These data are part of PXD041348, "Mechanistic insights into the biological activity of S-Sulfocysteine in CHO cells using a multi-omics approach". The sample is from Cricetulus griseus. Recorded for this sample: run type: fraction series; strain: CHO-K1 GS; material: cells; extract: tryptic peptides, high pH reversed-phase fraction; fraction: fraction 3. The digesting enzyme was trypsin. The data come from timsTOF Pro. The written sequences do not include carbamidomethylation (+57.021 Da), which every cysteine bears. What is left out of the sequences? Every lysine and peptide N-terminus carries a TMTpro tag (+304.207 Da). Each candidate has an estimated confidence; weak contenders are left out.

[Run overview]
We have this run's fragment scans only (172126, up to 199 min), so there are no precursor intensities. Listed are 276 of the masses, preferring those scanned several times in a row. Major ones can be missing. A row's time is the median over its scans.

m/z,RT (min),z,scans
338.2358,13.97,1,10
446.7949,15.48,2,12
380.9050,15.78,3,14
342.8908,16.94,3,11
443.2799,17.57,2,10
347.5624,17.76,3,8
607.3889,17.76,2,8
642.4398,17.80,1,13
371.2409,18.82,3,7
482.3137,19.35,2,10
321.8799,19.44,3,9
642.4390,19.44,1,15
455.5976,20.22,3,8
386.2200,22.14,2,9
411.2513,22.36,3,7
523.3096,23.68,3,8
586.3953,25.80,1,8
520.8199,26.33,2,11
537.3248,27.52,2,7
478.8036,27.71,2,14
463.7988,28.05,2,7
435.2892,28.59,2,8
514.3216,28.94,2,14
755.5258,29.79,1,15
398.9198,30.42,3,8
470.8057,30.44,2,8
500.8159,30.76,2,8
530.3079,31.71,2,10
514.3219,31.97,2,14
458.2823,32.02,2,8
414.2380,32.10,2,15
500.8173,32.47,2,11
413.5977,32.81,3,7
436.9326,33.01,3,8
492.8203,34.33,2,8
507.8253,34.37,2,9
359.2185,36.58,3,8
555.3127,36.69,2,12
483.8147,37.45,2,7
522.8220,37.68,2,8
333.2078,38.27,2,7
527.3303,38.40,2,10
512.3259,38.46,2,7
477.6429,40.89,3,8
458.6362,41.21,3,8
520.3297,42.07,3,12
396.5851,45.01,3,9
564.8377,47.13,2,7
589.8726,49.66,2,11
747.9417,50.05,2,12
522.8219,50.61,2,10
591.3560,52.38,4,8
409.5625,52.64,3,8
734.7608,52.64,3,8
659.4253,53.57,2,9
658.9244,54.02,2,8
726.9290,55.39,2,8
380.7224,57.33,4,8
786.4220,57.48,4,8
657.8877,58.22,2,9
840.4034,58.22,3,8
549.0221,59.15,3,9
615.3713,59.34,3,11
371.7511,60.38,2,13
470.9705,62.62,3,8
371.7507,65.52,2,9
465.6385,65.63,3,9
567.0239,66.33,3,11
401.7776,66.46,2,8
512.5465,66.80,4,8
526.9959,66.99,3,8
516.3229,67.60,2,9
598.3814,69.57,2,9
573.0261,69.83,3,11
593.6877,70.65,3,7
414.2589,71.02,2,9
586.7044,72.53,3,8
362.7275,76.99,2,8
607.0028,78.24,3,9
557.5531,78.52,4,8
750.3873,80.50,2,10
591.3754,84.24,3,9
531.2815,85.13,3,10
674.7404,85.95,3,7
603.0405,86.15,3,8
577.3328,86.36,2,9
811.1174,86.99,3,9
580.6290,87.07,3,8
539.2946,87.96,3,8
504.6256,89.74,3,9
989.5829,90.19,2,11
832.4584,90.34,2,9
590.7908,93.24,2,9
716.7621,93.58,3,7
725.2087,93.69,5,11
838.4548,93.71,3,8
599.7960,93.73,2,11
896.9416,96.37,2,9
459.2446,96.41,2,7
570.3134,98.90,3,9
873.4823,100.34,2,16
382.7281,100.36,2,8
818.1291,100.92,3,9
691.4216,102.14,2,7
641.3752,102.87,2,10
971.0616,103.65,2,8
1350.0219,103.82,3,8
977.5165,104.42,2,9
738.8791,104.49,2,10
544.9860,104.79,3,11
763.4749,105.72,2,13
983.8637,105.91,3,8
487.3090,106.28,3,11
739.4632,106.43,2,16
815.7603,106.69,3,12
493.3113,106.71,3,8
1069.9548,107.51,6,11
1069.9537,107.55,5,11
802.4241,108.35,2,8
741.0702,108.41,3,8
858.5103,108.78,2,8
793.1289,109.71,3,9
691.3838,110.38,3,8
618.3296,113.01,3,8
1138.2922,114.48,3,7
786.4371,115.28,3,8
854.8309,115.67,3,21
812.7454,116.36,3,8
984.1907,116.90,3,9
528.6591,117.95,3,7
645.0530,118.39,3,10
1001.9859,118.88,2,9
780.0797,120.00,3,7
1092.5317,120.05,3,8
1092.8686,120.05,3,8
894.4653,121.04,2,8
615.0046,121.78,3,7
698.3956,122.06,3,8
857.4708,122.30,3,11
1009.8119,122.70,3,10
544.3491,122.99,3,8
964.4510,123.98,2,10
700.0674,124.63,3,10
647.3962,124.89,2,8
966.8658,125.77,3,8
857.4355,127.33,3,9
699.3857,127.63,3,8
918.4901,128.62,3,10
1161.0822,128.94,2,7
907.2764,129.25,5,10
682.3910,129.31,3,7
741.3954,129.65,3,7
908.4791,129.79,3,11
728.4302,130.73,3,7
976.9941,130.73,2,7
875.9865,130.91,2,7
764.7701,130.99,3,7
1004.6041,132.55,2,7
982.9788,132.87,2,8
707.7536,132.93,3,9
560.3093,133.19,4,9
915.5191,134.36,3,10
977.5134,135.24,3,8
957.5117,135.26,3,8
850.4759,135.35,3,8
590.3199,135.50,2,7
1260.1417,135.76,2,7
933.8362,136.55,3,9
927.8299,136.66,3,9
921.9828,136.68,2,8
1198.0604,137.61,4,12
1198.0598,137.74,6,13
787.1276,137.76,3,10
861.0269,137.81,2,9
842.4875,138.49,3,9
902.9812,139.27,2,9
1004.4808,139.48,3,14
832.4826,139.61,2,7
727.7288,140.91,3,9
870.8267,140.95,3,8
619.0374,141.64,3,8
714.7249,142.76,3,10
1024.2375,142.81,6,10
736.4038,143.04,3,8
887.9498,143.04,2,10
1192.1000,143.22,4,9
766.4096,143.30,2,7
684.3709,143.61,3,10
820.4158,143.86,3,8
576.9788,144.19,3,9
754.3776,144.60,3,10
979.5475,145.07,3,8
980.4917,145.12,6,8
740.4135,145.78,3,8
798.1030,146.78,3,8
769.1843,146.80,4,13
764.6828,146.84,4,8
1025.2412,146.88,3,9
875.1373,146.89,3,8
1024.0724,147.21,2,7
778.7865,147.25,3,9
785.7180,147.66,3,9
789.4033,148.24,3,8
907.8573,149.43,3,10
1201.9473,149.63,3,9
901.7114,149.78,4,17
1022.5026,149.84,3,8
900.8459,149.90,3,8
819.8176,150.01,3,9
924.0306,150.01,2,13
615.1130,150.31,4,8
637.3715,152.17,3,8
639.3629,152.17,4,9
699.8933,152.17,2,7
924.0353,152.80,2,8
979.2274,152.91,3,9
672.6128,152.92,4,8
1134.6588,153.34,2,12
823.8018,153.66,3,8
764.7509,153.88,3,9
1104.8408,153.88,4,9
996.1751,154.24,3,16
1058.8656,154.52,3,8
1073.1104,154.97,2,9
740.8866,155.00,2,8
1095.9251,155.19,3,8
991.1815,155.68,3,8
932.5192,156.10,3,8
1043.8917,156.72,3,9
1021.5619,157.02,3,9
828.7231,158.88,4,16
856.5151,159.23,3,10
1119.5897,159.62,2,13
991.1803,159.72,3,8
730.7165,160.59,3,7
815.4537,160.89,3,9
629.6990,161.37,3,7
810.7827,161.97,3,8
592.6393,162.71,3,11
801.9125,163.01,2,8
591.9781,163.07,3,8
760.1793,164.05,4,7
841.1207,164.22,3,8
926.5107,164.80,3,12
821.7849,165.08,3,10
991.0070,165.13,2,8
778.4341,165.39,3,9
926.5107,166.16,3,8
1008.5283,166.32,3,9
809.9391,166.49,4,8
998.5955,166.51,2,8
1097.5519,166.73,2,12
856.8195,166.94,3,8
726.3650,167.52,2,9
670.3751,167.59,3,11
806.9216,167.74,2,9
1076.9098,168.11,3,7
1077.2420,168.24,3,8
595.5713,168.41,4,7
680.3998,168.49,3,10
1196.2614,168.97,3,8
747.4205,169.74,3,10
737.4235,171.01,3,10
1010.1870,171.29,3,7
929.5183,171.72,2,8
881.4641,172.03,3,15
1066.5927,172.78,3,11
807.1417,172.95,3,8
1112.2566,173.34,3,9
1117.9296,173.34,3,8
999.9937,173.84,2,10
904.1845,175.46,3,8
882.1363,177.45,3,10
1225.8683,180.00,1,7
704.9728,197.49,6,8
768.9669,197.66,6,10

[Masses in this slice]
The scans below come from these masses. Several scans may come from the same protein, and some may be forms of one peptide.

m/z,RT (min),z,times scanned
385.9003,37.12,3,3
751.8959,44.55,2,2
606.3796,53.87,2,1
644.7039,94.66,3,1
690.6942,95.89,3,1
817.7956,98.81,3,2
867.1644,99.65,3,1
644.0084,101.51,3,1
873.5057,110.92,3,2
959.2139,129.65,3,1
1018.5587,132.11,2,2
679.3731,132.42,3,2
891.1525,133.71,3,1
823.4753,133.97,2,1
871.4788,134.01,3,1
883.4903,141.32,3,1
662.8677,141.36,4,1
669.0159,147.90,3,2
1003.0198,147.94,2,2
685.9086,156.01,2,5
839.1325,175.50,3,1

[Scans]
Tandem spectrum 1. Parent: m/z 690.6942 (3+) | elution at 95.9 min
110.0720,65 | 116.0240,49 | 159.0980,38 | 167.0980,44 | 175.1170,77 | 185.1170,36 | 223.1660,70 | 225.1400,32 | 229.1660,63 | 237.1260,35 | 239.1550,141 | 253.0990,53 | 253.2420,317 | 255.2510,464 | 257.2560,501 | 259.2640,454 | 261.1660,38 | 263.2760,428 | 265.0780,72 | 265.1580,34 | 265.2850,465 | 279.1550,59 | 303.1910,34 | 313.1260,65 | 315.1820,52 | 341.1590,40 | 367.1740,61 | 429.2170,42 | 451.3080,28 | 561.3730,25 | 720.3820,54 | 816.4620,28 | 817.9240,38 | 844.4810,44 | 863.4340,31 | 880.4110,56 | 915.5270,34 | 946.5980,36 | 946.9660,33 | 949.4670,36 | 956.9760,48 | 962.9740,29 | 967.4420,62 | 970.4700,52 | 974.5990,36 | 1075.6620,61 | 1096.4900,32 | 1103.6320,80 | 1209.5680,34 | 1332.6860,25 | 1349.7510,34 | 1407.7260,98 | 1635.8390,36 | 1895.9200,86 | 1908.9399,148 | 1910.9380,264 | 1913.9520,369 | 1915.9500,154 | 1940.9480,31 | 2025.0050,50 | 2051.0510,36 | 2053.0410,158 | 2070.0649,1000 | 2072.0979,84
Sequences that fit:
- RVETALESCGLNFNR | probable
Source protein: 1-phosphatidylinositol 4,5-bisphosphate phosphodiesterase (Plcb3, A0A8C2MC97)
Peak annotations: 175.1170: y_1 +R | 720.3820: y_6 | 880.4110: y_7 +C | 967.4420: y_8 +S | 1096.4900: y_9 +E | 1209.5680: y_10 +L | 974.5990: b_6 | 1103.6320: b_7 +E | 1407.7260: b_10 +SCG | 817.9240: b_12^2+ +LN | 844.4810: b_5-NH3 | 1332.6860: b_9-H2O | 946.5980: a_6 | 2070.0649: prec

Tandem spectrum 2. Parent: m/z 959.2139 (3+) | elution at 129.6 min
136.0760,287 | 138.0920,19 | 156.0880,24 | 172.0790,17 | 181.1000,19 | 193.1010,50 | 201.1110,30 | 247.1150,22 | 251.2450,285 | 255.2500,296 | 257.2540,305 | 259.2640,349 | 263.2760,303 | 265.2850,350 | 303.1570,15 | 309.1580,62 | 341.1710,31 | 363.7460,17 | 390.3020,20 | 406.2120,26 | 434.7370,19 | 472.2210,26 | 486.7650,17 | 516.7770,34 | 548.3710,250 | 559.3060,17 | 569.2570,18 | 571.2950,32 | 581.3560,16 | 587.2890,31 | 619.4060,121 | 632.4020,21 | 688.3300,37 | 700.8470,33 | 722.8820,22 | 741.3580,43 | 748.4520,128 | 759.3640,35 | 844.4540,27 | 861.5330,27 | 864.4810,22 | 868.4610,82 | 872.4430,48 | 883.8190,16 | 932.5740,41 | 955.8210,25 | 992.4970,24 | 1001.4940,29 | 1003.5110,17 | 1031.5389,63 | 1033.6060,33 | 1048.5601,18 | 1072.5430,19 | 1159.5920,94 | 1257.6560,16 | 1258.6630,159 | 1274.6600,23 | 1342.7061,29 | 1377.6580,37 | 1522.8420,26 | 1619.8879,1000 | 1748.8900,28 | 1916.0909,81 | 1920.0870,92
Sequences that fit: no confident match
Some peaks fit a peptide that may have been co-isolated: LYTEGYQVPPGATYTAIEAPK (3+, m/z 959.86): 548.3710: y_2 | 619.4060: y_3 | 748.4520: y_4 | 861.5330: y_5 | 932.5740: y_6 | 1031.5389: b_6 | 1159.5920: b_7 | 1258.6630: b_8 | 1522.8420: y_12 | 1619.8879: y_13

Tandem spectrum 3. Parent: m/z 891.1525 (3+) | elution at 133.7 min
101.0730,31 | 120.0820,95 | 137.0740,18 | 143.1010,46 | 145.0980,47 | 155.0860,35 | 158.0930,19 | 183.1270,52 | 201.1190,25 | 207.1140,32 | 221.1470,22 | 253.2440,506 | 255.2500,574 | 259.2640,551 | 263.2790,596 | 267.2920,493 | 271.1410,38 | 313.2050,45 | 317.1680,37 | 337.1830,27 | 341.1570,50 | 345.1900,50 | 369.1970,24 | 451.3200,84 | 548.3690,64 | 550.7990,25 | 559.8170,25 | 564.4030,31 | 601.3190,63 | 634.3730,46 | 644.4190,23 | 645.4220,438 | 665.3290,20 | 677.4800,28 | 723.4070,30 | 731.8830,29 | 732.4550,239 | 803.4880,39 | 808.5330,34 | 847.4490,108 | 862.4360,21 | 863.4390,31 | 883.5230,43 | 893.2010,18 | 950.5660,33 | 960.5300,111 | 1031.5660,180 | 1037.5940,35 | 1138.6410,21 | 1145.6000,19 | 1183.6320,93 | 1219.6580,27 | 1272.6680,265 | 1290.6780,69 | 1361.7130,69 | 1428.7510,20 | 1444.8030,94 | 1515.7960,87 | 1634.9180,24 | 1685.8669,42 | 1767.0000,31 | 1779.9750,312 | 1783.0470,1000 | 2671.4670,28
Sequences that fit:
- QEGLDLASTAATATSFASPPK | confident
Source protein: Forkhead box protein P4 isoform X1 (Foxp4, A0A8C2LN57)
Peak annotations: 451.3200: y_1 +K | 548.3690: y_2 +P | 645.4220: y_3 +P | 732.4550: y_4 +S | 803.4880: y_5 +A | 950.5660: y_6 +F | 1037.5940: y_7 +S | 1138.6410: y_8 +T | 847.4490: b_5 | 960.5300: b_6 +L | 1031.5660: b_7 +A | 1219.6580: b_9 +ST | 1290.6780: b_10 +A | 1361.7130: b_11 +A | 601.3190: b_3-H2O | 1272.6680: b_10-H2O | 1515.7960: b_13-H2O | 120.0820: imm F

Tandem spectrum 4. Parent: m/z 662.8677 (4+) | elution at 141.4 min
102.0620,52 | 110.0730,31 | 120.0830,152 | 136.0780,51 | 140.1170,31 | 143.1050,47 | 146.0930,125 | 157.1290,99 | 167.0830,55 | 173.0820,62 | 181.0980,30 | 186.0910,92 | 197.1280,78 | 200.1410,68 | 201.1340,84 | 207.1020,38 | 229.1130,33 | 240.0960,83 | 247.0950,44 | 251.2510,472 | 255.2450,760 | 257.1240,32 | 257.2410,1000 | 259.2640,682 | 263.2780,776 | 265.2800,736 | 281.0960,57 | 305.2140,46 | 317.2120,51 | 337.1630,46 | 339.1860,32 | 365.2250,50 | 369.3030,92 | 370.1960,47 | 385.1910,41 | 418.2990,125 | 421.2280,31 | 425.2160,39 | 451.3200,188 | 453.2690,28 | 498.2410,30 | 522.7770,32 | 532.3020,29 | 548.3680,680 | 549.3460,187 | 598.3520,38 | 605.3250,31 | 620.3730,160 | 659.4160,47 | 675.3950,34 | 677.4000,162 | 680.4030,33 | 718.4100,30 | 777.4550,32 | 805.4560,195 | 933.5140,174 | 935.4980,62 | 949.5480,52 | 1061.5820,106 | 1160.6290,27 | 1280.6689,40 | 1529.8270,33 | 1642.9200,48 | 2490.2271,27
Sequences that fit:
- LMAGQQQVLQQLAEEEPK | confident
Source protein: 1-phosphatidylinositol 4,5-bisphosphate phosphodiesterase (Plcb3, A0A8C2MC97)
Peak annotations: 451.3200: y_1 +K | 548.3680: y_2 +P | 935.4980: y_5 +EEE | 418.2990: b_1 +L | 549.3460: b_2 +M | 620.3730: b_3 +A | 677.4000: b_4 +G | 805.4560: b_5 +Q | 933.5140: b_6 +Q | 1061.5820: b_7 +Q | 1160.6290: b_8 +V | 1529.8270: b_11 +LQQ | 1642.9200: b_12 +L | 659.4160: y_3-H2O | 777.4550: a_5 | 257.1240: internal-AGQ | 305.2140: intact tag

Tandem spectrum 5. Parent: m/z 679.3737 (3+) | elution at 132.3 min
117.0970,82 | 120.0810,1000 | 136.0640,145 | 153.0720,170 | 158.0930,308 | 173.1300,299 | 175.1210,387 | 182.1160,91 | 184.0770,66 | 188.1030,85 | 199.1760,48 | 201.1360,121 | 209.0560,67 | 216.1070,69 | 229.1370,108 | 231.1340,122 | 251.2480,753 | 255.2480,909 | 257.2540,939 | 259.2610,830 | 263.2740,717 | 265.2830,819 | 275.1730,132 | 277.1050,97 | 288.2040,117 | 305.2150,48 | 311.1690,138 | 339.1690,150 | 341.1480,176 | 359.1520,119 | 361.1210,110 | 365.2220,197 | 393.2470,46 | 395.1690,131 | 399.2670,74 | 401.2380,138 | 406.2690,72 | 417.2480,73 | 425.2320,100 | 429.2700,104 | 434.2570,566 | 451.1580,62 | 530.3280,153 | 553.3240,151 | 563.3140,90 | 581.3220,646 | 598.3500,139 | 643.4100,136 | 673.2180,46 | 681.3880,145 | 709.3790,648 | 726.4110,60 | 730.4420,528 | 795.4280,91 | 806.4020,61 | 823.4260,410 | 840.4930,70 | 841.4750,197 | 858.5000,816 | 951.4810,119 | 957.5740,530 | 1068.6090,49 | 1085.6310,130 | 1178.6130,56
Sequences that fit:
- EFQNQQVQSLLELR | confident
Source protein: 1-phosphatidylinositol 4,5-bisphosphate phosphodiesterase (Plcb3, A0A8C2MC97)
Peak annotations: 175.1210: y_1 +R | 288.2040: y_2 +L | 417.2480: y_3 +E | 530.3280: y_4 +L | 643.4100: y_5 +L | 730.4420: y_6 +S | 858.5000: y_7 +Q | 957.5740: y_8 +V | 1085.6310: y_9 +Q | 434.2570: b_1 +E | 581.3220: b_2 +F | 709.3790: b_3 +Q | 823.4260: b_4 +N | 951.4810: b_5 +Q | 1178.6130: b_7 +QV | 158.0930: y_1-NH3 | 840.4930: y_7-H2O | 841.4750: y_7-NH3 | 1068.6090: y_9-NH3 | 598.3500: y_10-H2O^2+ | 563.3140: b_2-H2O | 806.4020: b_4-NH3 | 406.2690: a_1 | 553.3240: a_2 | 681.3880: a_3 | 795.4280: a_4 | 120.0810: imm F | 305.2150: intact tag

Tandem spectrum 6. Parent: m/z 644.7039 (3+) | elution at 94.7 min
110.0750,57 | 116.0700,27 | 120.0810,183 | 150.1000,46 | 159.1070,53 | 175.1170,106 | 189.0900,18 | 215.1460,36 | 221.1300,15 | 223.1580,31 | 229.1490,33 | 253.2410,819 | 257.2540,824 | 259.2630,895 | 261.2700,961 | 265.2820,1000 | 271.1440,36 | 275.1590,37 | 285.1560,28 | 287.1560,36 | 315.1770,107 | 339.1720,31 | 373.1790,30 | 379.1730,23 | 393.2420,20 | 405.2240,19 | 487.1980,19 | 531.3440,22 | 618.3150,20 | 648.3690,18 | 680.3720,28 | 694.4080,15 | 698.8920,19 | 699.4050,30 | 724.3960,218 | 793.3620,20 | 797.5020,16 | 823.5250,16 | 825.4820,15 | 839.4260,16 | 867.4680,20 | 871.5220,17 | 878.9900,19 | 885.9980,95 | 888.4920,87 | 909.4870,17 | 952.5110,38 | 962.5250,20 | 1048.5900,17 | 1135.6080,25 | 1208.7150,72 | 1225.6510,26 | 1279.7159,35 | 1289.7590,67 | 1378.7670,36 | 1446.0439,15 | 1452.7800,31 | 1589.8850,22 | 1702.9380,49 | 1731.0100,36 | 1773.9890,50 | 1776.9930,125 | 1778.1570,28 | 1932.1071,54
Sequences that fit:
- KNEIDSTLTFR | probable
Source protein: Succinate dehydrogenase [ubiquinone] iron-sulfur subunit, mitochondrial (Sdhb, A0A3L7I8S0)
Peak annotations: 175.1170: y_1 +R | 724.3960: y_6 | 839.4260: y_7 +D | 952.5110: y_8 +I | 1208.7150: b_5 | 648.3690: b_6^2+ +S | 698.8920: b_7^2+ +T | 405.2240: y_3-H2O | 1378.7670: b_7-H2O | 1932.1071: prec | 120.0810: imm F

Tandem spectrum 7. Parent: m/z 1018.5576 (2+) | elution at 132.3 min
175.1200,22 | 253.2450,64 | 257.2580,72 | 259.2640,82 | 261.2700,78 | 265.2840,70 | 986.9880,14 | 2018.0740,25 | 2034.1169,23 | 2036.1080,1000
Sequences that fit:
- EFQNQQVQSLLELR | possible
Source protein: 1-phosphatidylinositol 4,5-bisphosphate phosphodiesterase (Plcb3, A0A8C2MC97), if the peptide is right
Peak annotations: 175.1200: y_1 +R | 2036.1080: prec

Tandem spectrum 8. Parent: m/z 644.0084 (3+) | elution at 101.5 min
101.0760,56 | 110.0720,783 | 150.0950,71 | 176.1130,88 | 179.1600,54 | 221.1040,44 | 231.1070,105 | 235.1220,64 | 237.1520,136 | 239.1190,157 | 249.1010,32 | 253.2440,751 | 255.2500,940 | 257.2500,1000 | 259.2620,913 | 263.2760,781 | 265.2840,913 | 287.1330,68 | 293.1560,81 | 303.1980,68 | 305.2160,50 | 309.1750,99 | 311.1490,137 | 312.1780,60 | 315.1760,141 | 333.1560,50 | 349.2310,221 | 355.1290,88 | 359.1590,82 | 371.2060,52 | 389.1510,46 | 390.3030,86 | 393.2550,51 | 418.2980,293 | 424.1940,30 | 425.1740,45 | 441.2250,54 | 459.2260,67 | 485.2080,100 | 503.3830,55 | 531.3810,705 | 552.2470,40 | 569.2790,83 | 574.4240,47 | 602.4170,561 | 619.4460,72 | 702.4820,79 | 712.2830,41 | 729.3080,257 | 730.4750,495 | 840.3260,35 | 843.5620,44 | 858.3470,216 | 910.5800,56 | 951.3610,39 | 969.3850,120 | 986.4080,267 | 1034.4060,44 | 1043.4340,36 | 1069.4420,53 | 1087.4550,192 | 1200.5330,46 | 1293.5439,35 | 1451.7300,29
Sequences that fit:
- LLAQLTQECQEHR | confident
Source protein: 1-phosphatidylinositol 4,5-bisphosphate phosphodiesterase (Plcb3, A0A8C2MC97)
Peak annotations: 312.1780: y_2 +HR | 441.2250: y_3 +E | 569.2790: y_4 +Q | 729.3080: y_5 +C | 858.3470: y_6 +E | 986.4080: y_7 +Q | 1087.4550: y_8 +T | 1200.5330: y_9 +L | 418.2980: b_1 +L | 531.3810: b_2 +L | 602.4170: b_3 +A | 730.4750: b_4 +Q | 843.5620: b_5 +L | 424.1940: y_3-NH3 | 552.2470: y_4-NH3 | 712.2830: y_5-NH3 | 969.3850: y_7-NH3 | 1069.4420: y_8-H2O | 390.3030: a_1 | 503.3830: a_2 | 574.4240: a_3 | 702.4820: a_4 | 110.0720: imm H | 305.2160: intact tag

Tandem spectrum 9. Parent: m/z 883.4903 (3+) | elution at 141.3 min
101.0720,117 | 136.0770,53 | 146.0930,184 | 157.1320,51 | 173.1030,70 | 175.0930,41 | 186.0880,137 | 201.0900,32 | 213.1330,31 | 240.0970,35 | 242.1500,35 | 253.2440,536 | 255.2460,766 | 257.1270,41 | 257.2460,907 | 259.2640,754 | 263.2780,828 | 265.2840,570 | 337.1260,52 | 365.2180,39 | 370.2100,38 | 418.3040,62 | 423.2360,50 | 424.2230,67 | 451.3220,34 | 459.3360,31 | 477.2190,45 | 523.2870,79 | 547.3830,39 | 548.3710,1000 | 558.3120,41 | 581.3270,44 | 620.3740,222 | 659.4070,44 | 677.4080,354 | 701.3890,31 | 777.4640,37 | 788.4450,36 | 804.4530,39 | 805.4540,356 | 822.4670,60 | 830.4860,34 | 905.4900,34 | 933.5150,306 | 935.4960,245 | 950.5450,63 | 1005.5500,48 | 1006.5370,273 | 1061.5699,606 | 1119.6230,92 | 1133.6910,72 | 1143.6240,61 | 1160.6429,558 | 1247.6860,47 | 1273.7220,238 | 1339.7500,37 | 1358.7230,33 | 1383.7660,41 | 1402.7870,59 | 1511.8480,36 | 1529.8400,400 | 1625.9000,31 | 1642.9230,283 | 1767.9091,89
Same neutral mass as scan 4, in a different charge state and at about the same time. Shared peaks include that scan's b_6, b_7, b_8, b_11, b_12, y_1, y_2 and y_5.
Sequences that fit:
- LMAGQQQVLQQLAEEEPK | confident
Source protein: 1-phosphatidylinositol 4,5-bisphosphate phosphodiesterase (Plcb3, A0A8C2MC97)
Peak annotations: 451.3220: y_1 +K | 548.3710: y_2 +P | 935.4960: y_5 +EEE | 1006.5370: y_6 +A | 1119.6230: y_7 +L | 1247.6860: y_8 +Q | 418.3040: b_1 +L | 620.3740: b_3 +MA | 805.4540: b_5 +GQ | 933.5150: b_6 +Q | 1061.5699: b_7 +Q | 1160.6429: b_8 +V | 1273.7220: b_9 +L | 1529.8400: b_11 +QQ | 1642.9230: b_12 +L | 659.4070: y_3-H2O | 788.4450: y_4-H2O | 1358.7230: y_9-NH3 | 1143.6240: b_8-NH3 | 1383.7660: b_10-H2O | 1511.8480: b_11-H2O | 1625.9000: b_12-NH3 | 777.4640: a_5 | 186.0880: internal-GQ | 242.1500: internal-LQ | 370.2100: internal-LQQ | 101.0720: imm Q

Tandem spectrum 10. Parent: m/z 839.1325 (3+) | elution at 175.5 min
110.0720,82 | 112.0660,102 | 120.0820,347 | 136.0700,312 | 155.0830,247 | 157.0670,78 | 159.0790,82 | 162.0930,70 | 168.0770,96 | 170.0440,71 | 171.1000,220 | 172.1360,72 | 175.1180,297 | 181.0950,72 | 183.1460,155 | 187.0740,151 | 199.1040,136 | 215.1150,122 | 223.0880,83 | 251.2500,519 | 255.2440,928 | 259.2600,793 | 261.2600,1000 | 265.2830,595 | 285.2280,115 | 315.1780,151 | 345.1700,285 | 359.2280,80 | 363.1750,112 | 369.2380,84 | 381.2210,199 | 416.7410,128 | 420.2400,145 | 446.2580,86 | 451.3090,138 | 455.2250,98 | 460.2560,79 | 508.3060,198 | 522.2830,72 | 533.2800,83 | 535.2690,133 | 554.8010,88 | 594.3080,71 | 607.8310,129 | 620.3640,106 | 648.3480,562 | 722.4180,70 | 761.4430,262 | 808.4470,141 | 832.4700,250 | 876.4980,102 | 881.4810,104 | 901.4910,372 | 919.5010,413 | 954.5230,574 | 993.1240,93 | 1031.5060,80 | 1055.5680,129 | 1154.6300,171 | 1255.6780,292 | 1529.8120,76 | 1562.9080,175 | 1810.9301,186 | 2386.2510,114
Sequences that fit:
- DDLIASILSEVTPTPLEELR | confident
Source protein: 1-phosphatidylinositol 4,5-bisphosphate phosphodiesterase (Plcb3, A0A8C2MC97)
Peak annotations: 175.1180: y_1 +R | 954.5230: y_8 | 1055.5680: y_9 +T | 1154.6300: y_10 +V | 420.2400: b_1 +D | 535.2690: b_2 +D | 648.3480: b_3 +L | 832.4700: b_5 +IA | 919.5010: b_6 +S | 901.4910: b_6-H2O

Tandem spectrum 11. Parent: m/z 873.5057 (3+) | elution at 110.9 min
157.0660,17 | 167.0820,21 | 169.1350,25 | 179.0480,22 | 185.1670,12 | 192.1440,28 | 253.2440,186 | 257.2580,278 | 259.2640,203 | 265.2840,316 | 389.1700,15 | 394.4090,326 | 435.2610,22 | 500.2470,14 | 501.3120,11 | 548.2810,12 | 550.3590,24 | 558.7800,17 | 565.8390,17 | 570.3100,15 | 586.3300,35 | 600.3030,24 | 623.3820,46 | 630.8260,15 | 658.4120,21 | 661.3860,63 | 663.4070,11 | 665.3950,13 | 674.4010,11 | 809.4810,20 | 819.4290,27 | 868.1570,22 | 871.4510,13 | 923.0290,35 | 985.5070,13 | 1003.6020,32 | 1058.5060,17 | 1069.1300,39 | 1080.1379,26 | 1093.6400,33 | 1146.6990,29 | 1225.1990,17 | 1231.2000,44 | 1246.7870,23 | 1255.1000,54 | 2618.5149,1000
Sequences that fit: unidentified

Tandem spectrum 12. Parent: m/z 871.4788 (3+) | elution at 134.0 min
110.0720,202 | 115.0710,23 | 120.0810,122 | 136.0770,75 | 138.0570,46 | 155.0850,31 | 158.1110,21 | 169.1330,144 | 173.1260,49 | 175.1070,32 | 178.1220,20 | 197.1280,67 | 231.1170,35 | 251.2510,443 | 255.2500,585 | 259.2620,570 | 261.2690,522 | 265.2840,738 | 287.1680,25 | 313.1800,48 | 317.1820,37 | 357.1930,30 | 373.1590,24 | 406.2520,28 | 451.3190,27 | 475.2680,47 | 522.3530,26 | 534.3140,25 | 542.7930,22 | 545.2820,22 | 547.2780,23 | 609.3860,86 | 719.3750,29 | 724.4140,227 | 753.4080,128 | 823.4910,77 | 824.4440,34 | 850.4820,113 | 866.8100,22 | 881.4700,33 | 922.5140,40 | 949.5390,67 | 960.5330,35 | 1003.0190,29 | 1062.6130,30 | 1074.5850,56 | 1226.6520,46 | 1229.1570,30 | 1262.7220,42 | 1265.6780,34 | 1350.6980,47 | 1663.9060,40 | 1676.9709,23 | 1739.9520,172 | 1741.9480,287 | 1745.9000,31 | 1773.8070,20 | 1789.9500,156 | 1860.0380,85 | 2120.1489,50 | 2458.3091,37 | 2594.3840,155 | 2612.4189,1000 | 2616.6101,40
Sequences that fit:
- TSPYPVILSFENHVDSAK | confident
Source protein: 1-phosphatidylinositol 4,5-bisphosphate phosphodiesterase (Plcb3, A0A8C2MC97)
Peak annotations: 451.3190: y_1 +K | 522.3530: y_2 +A | 609.3860: y_3 +S | 724.4140: y_4 +D | 823.4910: y_5 +V | 960.5330: y_6 +H | 1074.5850: y_7 +N | 1350.6980: y_9 +FE | 719.3750: y_10^2+ +S | 1663.9060: y_12 +IL | 1860.0380: y_14 +PV | 2120.1489: y_16 +PY | 753.4080: b_4 | 949.5390: b_6 +PV | 1062.6130: b_7 +I | 1262.7220: b_9 +LS | 1789.9500: b_13 | 2612.4189: prec | 110.0720: imm H | 120.0810: imm F | 136.0770: imm Y

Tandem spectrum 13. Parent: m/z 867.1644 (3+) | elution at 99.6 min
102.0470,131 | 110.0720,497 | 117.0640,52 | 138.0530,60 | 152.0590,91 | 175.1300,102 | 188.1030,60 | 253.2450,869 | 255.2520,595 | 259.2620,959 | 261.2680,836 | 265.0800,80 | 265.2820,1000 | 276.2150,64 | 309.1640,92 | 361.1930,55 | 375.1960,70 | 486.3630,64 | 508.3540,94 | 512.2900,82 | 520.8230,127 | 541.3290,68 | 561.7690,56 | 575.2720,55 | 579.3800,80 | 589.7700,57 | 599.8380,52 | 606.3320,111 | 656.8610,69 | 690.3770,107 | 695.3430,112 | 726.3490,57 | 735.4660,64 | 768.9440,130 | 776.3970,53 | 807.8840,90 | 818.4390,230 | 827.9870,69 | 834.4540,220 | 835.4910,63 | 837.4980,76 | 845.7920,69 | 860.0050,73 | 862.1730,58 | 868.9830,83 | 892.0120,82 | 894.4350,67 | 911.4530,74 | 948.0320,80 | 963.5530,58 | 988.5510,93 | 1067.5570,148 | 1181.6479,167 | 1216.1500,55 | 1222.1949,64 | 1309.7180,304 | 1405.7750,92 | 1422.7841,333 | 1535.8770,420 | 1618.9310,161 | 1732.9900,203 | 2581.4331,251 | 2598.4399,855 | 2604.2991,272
Sequences that fit:
- QQEQLHLQILTQQQAGK | confident
Source protein: Forkhead box protein P4 isoform X1 (Foxp4, A0A8C2LN57)
Peak annotations: 579.3800: y_3 +AGK | 835.4910: y_5 +QQ | 963.5530: y_6 +Q | 690.3770: b_3 +QQE | 818.4390: b_4 +Q | 1181.6479: b_7 +LHL | 1309.7180: b_8 +Q | 1422.7841: b_9 +I | 1535.8770: b_10 +L | 1405.7750: b_9-NH3 | 1618.9310: b_11-H2O | 110.0720: imm H

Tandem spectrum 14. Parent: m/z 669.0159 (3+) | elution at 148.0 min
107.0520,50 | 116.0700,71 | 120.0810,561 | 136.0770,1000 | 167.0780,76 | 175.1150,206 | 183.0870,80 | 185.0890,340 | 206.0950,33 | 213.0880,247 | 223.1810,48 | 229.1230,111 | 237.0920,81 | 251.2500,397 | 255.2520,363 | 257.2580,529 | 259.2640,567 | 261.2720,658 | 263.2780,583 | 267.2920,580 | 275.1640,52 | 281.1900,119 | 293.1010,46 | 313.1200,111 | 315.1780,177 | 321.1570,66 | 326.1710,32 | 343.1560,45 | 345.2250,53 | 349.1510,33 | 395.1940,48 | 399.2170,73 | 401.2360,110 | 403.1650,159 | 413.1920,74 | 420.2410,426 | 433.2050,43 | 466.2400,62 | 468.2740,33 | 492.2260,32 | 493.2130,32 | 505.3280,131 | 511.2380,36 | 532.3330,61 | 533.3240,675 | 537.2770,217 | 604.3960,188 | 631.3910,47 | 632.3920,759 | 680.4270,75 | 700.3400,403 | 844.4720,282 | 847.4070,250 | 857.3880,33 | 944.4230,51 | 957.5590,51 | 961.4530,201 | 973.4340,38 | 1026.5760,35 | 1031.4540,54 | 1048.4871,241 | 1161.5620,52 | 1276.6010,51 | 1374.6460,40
Sequences that fit:
- DLVPDLSNFYAQYR | confident
Source protein: Succinate dehydrogenase [ubiquinone] iron-sulfur subunit, mitochondrial (Sdhb, A0A3L7I8S0)
Peak annotations: 466.2400: y_3 +QYR | 537.2770: y_4 +A | 700.3400: y_5 +Y | 847.4070: y_6 +F | 961.4530: y_7 +N | 1048.4871: y_8 +S | 1161.5620: y_9 +L | 1276.6010: y_10 +D | 420.2410: b_1 +D | 533.3240: b_2 +L | 632.3920: b_3 +V | 844.4720: b_5 +PD | 957.5590: b_6 +L | 321.1570: y_2-NH3 | 944.4230: y_7-NH3 | 1031.4540: y_8-NH3 | 1026.5760: b_7-H2O | 505.3280: a_2 | 604.3960: a_3 | 213.0880: internal-PD | 326.1710: internal-PDL | 349.1510: internal-SNF | 120.0810: imm F | 136.0770: imm Y

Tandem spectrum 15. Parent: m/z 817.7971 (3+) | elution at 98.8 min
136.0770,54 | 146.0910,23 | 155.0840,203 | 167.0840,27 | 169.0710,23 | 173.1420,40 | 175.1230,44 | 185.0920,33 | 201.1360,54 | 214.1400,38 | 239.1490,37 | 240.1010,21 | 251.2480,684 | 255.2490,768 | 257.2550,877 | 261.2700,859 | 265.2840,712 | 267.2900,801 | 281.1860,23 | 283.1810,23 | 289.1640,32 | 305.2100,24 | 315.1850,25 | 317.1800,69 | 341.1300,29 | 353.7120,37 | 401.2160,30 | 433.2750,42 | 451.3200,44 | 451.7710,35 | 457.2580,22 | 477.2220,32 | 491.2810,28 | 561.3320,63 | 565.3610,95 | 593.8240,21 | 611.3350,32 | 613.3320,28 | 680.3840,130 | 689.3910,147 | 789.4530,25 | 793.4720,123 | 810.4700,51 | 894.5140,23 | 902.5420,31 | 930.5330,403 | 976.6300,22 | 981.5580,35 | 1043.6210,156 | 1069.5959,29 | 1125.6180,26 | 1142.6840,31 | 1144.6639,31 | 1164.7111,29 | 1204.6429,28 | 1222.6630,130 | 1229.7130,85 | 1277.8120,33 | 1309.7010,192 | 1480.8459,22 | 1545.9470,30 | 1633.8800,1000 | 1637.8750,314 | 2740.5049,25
Sequences that fit:
- QQQQLLVSPGSSTIDNK | confident
Source protein: Exportin-4 (Xpo4, G3H8I5)
Peak annotations: 451.3200: y_1 +K | 565.3610: y_2 +N | 283.1810: y_2^2+ | 680.3840: y_3 +D | 793.4720: y_4 +I | 894.5140: y_5 +T | 981.5580: y_6 +S | 491.2810: y_6^2+ | 1125.6180: y_8 +GS | 1222.6630: y_9 +P | 1309.7010: y_10 +S | 433.2750: b_1 +Q | 561.3320: b_2 +Q | 689.3910: b_3 +Q | 930.5330: b_5 +QL | 1043.6210: b_6 +L | 1142.6840: b_7 +V | 1229.7130: b_8 +S | 1204.6429: y_9-H2O | 902.5420: a_5

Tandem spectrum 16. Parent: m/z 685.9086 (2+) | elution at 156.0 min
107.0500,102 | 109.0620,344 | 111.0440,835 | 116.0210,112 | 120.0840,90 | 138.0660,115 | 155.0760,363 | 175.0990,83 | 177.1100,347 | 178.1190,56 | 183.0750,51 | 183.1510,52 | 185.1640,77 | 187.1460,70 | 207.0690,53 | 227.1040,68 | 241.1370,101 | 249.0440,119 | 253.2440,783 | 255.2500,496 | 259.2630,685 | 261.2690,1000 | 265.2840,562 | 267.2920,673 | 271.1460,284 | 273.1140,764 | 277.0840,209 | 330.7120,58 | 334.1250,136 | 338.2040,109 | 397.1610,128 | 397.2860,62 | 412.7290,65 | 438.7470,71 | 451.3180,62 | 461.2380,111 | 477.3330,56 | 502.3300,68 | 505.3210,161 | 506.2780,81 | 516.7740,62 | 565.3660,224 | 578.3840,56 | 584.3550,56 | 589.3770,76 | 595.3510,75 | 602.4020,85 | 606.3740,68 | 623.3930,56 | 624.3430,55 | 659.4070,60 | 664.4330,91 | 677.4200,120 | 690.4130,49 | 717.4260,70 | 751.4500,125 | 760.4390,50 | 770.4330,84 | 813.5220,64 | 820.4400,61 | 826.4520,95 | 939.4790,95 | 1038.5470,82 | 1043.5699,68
Sequences that fit:
- ISTAENK | possible
Source protein: CASP8-associated protein 2 (Casp8ap2, A0A9J7GS78), if the peptide is right
Peak annotations: 451.3180: y_1 +K | 565.3660: y_2 +N | 505.3210: b_2 +IS | 606.3740: b_3 +T | 677.4200: b_4 +A | 659.4070: b_4-H2O | 477.3330: a_2 | 578.3840: a_3

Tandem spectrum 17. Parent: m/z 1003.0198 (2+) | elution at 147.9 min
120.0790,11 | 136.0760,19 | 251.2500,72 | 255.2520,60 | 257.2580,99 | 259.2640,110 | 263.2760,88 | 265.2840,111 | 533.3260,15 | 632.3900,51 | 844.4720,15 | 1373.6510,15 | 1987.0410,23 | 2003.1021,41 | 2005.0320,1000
Same neutral mass as scan 14, at another charge and at about the same time. Recurring here: scan 14's b_2, b_3 and b_5.
Sequences that fit:
- DLVPDLSNFYAQYR | possible
Source protein: Succinate dehydrogenase [ubiquinone] iron-sulfur subunit, mitochondrial (Sdhb, A0A3L7I8S0), if the peptide is right
Peak annotations: 1373.6510: y_11 | 533.3260: b_2 +DL | 632.3900: b_3 +V | 844.4720: b_5 +PD | 2005.0320: prec | 120.0790: imm F | 136.0760: imm Y

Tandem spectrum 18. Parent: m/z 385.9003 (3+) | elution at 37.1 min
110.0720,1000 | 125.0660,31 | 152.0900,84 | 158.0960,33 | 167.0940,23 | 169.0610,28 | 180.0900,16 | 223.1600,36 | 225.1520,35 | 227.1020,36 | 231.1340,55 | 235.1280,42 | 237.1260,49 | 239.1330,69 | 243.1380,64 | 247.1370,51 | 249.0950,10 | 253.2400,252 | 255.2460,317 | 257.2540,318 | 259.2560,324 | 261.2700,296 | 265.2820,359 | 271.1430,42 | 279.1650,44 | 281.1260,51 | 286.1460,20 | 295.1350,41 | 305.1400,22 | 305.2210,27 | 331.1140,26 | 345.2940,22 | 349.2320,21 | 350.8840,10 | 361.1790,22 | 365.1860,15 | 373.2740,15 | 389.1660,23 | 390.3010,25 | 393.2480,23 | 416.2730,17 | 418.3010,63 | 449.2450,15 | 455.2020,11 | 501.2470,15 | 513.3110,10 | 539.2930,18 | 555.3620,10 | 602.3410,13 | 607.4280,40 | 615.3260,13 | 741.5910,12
Sequences that fit:
- LHGQLQR | likely
Source protein: Exportin-4 (Xpo4, G3H8I5), if the peptide is right
Peak annotations: 152.0900: y_2^2+ +QR | 418.3010: b_1 +L | 555.3620: b_2 +H | 286.1460: y_2-NH3 | 390.3010: a_1 | 110.0720: imm H

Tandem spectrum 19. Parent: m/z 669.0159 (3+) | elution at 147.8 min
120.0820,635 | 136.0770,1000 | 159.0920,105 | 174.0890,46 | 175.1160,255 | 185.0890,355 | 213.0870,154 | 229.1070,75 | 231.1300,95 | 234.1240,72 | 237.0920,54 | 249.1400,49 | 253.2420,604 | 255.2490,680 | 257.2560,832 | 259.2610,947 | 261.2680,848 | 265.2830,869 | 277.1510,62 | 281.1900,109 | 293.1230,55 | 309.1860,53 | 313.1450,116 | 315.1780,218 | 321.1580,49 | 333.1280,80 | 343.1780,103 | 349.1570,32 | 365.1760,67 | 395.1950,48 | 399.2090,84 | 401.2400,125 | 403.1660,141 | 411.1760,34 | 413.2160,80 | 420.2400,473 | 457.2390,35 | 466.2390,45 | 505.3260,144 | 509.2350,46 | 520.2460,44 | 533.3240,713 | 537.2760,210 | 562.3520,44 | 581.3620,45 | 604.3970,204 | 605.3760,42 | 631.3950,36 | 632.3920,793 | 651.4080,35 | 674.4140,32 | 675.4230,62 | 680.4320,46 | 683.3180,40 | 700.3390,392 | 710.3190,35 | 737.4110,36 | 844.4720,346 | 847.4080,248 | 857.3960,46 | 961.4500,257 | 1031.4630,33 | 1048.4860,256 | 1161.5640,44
Same precursor as scan 14 and at about the same time. Shared peaks include scan 14's b_5, y_3, y_4, y_5, y_6, y_7, y_8 and y_9.
Sequences that fit:
- DLVPDLSNFYAQYR | confident
Source protein: Succinate dehydrogenase [ubiquinone] iron-sulfur subunit, mitochondrial (Sdhb, A0A3L7I8S0)
Peak annotations: 175.1160: y_1 +R | 466.2390: y_3 +QY | 537.2760: y_4 +A | 700.3390: y_5 +Y | 847.4080: y_6 +F | 961.4500: y_7 +N | 1048.4860: y_8 +S | 1161.5640: y_9 +L | 420.2400: b_1 +D | 533.3240: b_2 +L | 632.3920: b_3 +V | 844.4720: b_5 +PD | 321.1580: y_2-NH3 | 520.2460: y_4-NH3 | 683.3180: y_5-NH3 | 1031.4630: y_8-NH3 | 505.3260: a_2 | 604.3970: a_3 | 213.0870: internal-PD | 120.0820: imm F | 136.0770: imm Y

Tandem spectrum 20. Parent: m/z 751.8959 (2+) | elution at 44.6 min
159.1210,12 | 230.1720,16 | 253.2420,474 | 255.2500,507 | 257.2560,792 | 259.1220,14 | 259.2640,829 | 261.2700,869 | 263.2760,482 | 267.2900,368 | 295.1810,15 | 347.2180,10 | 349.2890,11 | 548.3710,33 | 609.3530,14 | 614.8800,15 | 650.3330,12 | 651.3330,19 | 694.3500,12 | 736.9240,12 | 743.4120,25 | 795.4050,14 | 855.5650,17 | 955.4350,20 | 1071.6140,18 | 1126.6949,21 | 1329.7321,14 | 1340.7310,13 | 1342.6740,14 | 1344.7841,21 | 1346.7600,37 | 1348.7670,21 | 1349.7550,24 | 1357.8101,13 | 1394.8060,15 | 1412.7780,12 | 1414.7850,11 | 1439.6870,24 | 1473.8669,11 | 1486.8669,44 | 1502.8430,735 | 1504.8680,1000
Sequences that fit: no reliable match

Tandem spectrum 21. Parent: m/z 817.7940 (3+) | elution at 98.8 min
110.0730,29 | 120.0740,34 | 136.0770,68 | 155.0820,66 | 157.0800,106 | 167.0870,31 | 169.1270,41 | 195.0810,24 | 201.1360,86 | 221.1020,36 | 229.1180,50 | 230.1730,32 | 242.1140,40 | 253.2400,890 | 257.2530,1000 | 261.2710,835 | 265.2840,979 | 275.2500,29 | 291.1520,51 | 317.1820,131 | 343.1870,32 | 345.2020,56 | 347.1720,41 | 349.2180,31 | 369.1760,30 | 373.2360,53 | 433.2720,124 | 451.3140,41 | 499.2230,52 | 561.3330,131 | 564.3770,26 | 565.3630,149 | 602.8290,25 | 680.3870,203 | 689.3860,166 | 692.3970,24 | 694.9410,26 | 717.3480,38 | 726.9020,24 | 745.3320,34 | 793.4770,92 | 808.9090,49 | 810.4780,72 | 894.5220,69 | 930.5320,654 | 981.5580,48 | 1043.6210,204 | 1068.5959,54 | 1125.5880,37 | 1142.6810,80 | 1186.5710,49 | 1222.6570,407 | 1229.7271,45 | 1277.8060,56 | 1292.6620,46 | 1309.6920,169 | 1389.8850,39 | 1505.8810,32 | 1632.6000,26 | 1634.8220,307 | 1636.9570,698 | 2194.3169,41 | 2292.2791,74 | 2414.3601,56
The same precursor as scan 15 and at about the same time. Recurring here: scan 15's y_1, y_2, y_3, y_4, y_5, y_6, y_9 and y_10.
Sequences that fit:
- QQQQLLVSPGSSTIDNK | confident
Source protein: Exportin-4 (Xpo4, G3H8I5)
Peak annotations: 451.3140: y_1 +K | 565.3630: y_2 +N | 680.3870: y_3 +D | 793.4770: y_4 +I | 894.5220: y_5 +T | 981.5580: y_6 +S | 1068.5959: y_7 +S | 1125.5880: y_8 +G | 1222.6570: y_9 +P | 1309.6920: y_10 +S | 433.2720: b_1 +Q | 561.3330: b_2 +Q | 689.3860: b_3 +Q | 930.5320: b_5 +QL | 1043.6210: b_6 +L | 1142.6810: b_7 +V | 1229.7271: b_8 +S | 602.8290: y_9-H2O^2+ | 1292.6620: y_10-NH3 | 242.1140: internal-SPG

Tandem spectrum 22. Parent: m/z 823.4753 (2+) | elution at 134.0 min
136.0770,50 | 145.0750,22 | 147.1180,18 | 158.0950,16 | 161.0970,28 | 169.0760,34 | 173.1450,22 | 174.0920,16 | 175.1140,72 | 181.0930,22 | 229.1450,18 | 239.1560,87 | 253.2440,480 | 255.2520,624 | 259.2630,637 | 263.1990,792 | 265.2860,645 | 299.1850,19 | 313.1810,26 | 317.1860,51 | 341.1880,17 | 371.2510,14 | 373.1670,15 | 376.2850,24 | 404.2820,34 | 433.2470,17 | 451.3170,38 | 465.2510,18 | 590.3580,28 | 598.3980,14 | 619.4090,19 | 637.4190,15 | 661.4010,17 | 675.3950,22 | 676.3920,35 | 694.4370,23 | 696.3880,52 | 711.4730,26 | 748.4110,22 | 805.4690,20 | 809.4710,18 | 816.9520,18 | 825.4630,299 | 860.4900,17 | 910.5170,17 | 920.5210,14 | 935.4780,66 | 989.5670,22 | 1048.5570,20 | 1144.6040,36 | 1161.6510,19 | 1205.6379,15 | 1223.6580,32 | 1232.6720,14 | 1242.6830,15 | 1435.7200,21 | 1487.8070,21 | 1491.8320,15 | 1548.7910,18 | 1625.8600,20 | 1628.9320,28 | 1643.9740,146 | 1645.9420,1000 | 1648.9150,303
Sequences that fit:
- VWSEELFK | probable
Source protein: 1-phosphatidylinositol 4,5-bisphosphate phosphodiesterase (Plcb3, A0A8C2MC97)
Peak annotations: 451.3170: y_1 +K | 598.3980: y_2 +F | 711.4730: y_3 +L | 1242.6830: y_7 | 404.2820: b_1 +V | 590.3580: b_2 +W | 935.4780: b_5 +SEE | 1048.5570: b_6 +L | 694.4370: y_3-NH3 | 376.2850: a_1 | 1645.9420: prec

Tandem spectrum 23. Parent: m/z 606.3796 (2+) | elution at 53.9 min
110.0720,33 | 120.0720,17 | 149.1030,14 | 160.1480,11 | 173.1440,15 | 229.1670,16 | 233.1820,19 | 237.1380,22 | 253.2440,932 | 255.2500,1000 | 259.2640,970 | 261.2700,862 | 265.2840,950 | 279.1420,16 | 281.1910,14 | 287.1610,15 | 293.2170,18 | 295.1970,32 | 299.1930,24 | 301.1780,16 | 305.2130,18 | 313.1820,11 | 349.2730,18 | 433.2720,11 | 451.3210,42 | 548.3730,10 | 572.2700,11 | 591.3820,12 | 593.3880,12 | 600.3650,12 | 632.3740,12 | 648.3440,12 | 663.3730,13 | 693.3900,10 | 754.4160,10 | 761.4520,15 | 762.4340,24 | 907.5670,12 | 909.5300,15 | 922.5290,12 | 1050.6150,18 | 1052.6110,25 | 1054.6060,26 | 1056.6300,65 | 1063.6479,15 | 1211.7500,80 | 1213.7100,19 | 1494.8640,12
Sequences that fit: unknown

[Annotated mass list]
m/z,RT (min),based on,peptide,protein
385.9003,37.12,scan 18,LHGQLQR (uncertain),"Xpo4, if the peptide is right"
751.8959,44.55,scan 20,no label,-
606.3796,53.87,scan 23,no label,-
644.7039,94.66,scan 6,KNEIDSTLTFR,Sdhb
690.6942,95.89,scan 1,RVETALESCGLNFNR,Plcb3
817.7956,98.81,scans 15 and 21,QQQQLLVSPGSSTIDNK,Xpo4
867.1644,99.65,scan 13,QQEQLHLQILTQQQAGK,Foxp4
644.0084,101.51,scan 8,LLAQLTQECQEHR,Plcb3
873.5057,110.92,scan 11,no label,-
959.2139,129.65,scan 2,no label,-
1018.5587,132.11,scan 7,EFQNQQVQSLLELR (uncertain),"Plcb3, if the peptide is right"
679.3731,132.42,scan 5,EFQNQQVQSLLELR,Plcb3
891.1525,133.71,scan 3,QEGLDLASTAATATSFASPPK,Foxp4
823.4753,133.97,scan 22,VWSEELFK,Plcb3
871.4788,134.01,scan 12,TSPYPVILSFENHVDSAK,Plcb3
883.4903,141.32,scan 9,LMAGQQQVLQQLAEEEPK,Plcb3
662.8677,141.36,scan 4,LMAGQQQVLQQLAEEEPK,Plcb3
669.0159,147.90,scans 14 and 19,DLVPDLSNFYAQYR,Sdhb
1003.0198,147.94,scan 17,DLVPDLSNFYAQYR (uncertain),"Sdhb, if the peptide is right"
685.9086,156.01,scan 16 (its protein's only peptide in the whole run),ISTAENK (uncertain),"Casp8ap2, if the peptide is right (rests on one peptide)"
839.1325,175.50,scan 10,DDLIASILSEVTPTPLEELR,Plcb3

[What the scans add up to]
- Scans 1, 4, 5, 8, 9, 10, 12 and 22: 7 peptides of 1-phosphatidylinositol 4,5-bisphosphate phosphodiesterase (Plcb3, A0A8C2MC97). These scans cover residues 130-137, 185-199, 403-420, 939-958, 1032-1045 and 1149-1179 of its 1233 residues. Scan 7 may belong here too.
- Scans 3 and 13: 2 peptides of Forkhead box protein P4 isoform X1 (Foxp4, A0A8C2LN57). These scans cover residues 155-171 and 253-273 of its 685 residues.
- Scans 6, 14 and 19: 2 peptides of Succinate dehydrogenase [ubiquinone] iron-sulfur subunit, mitochondrial (Sdhb, A0A3L7I8S0). These scans cover residues 86-96 and 144-157 of its 286 residues. Scan 17 may belong here too.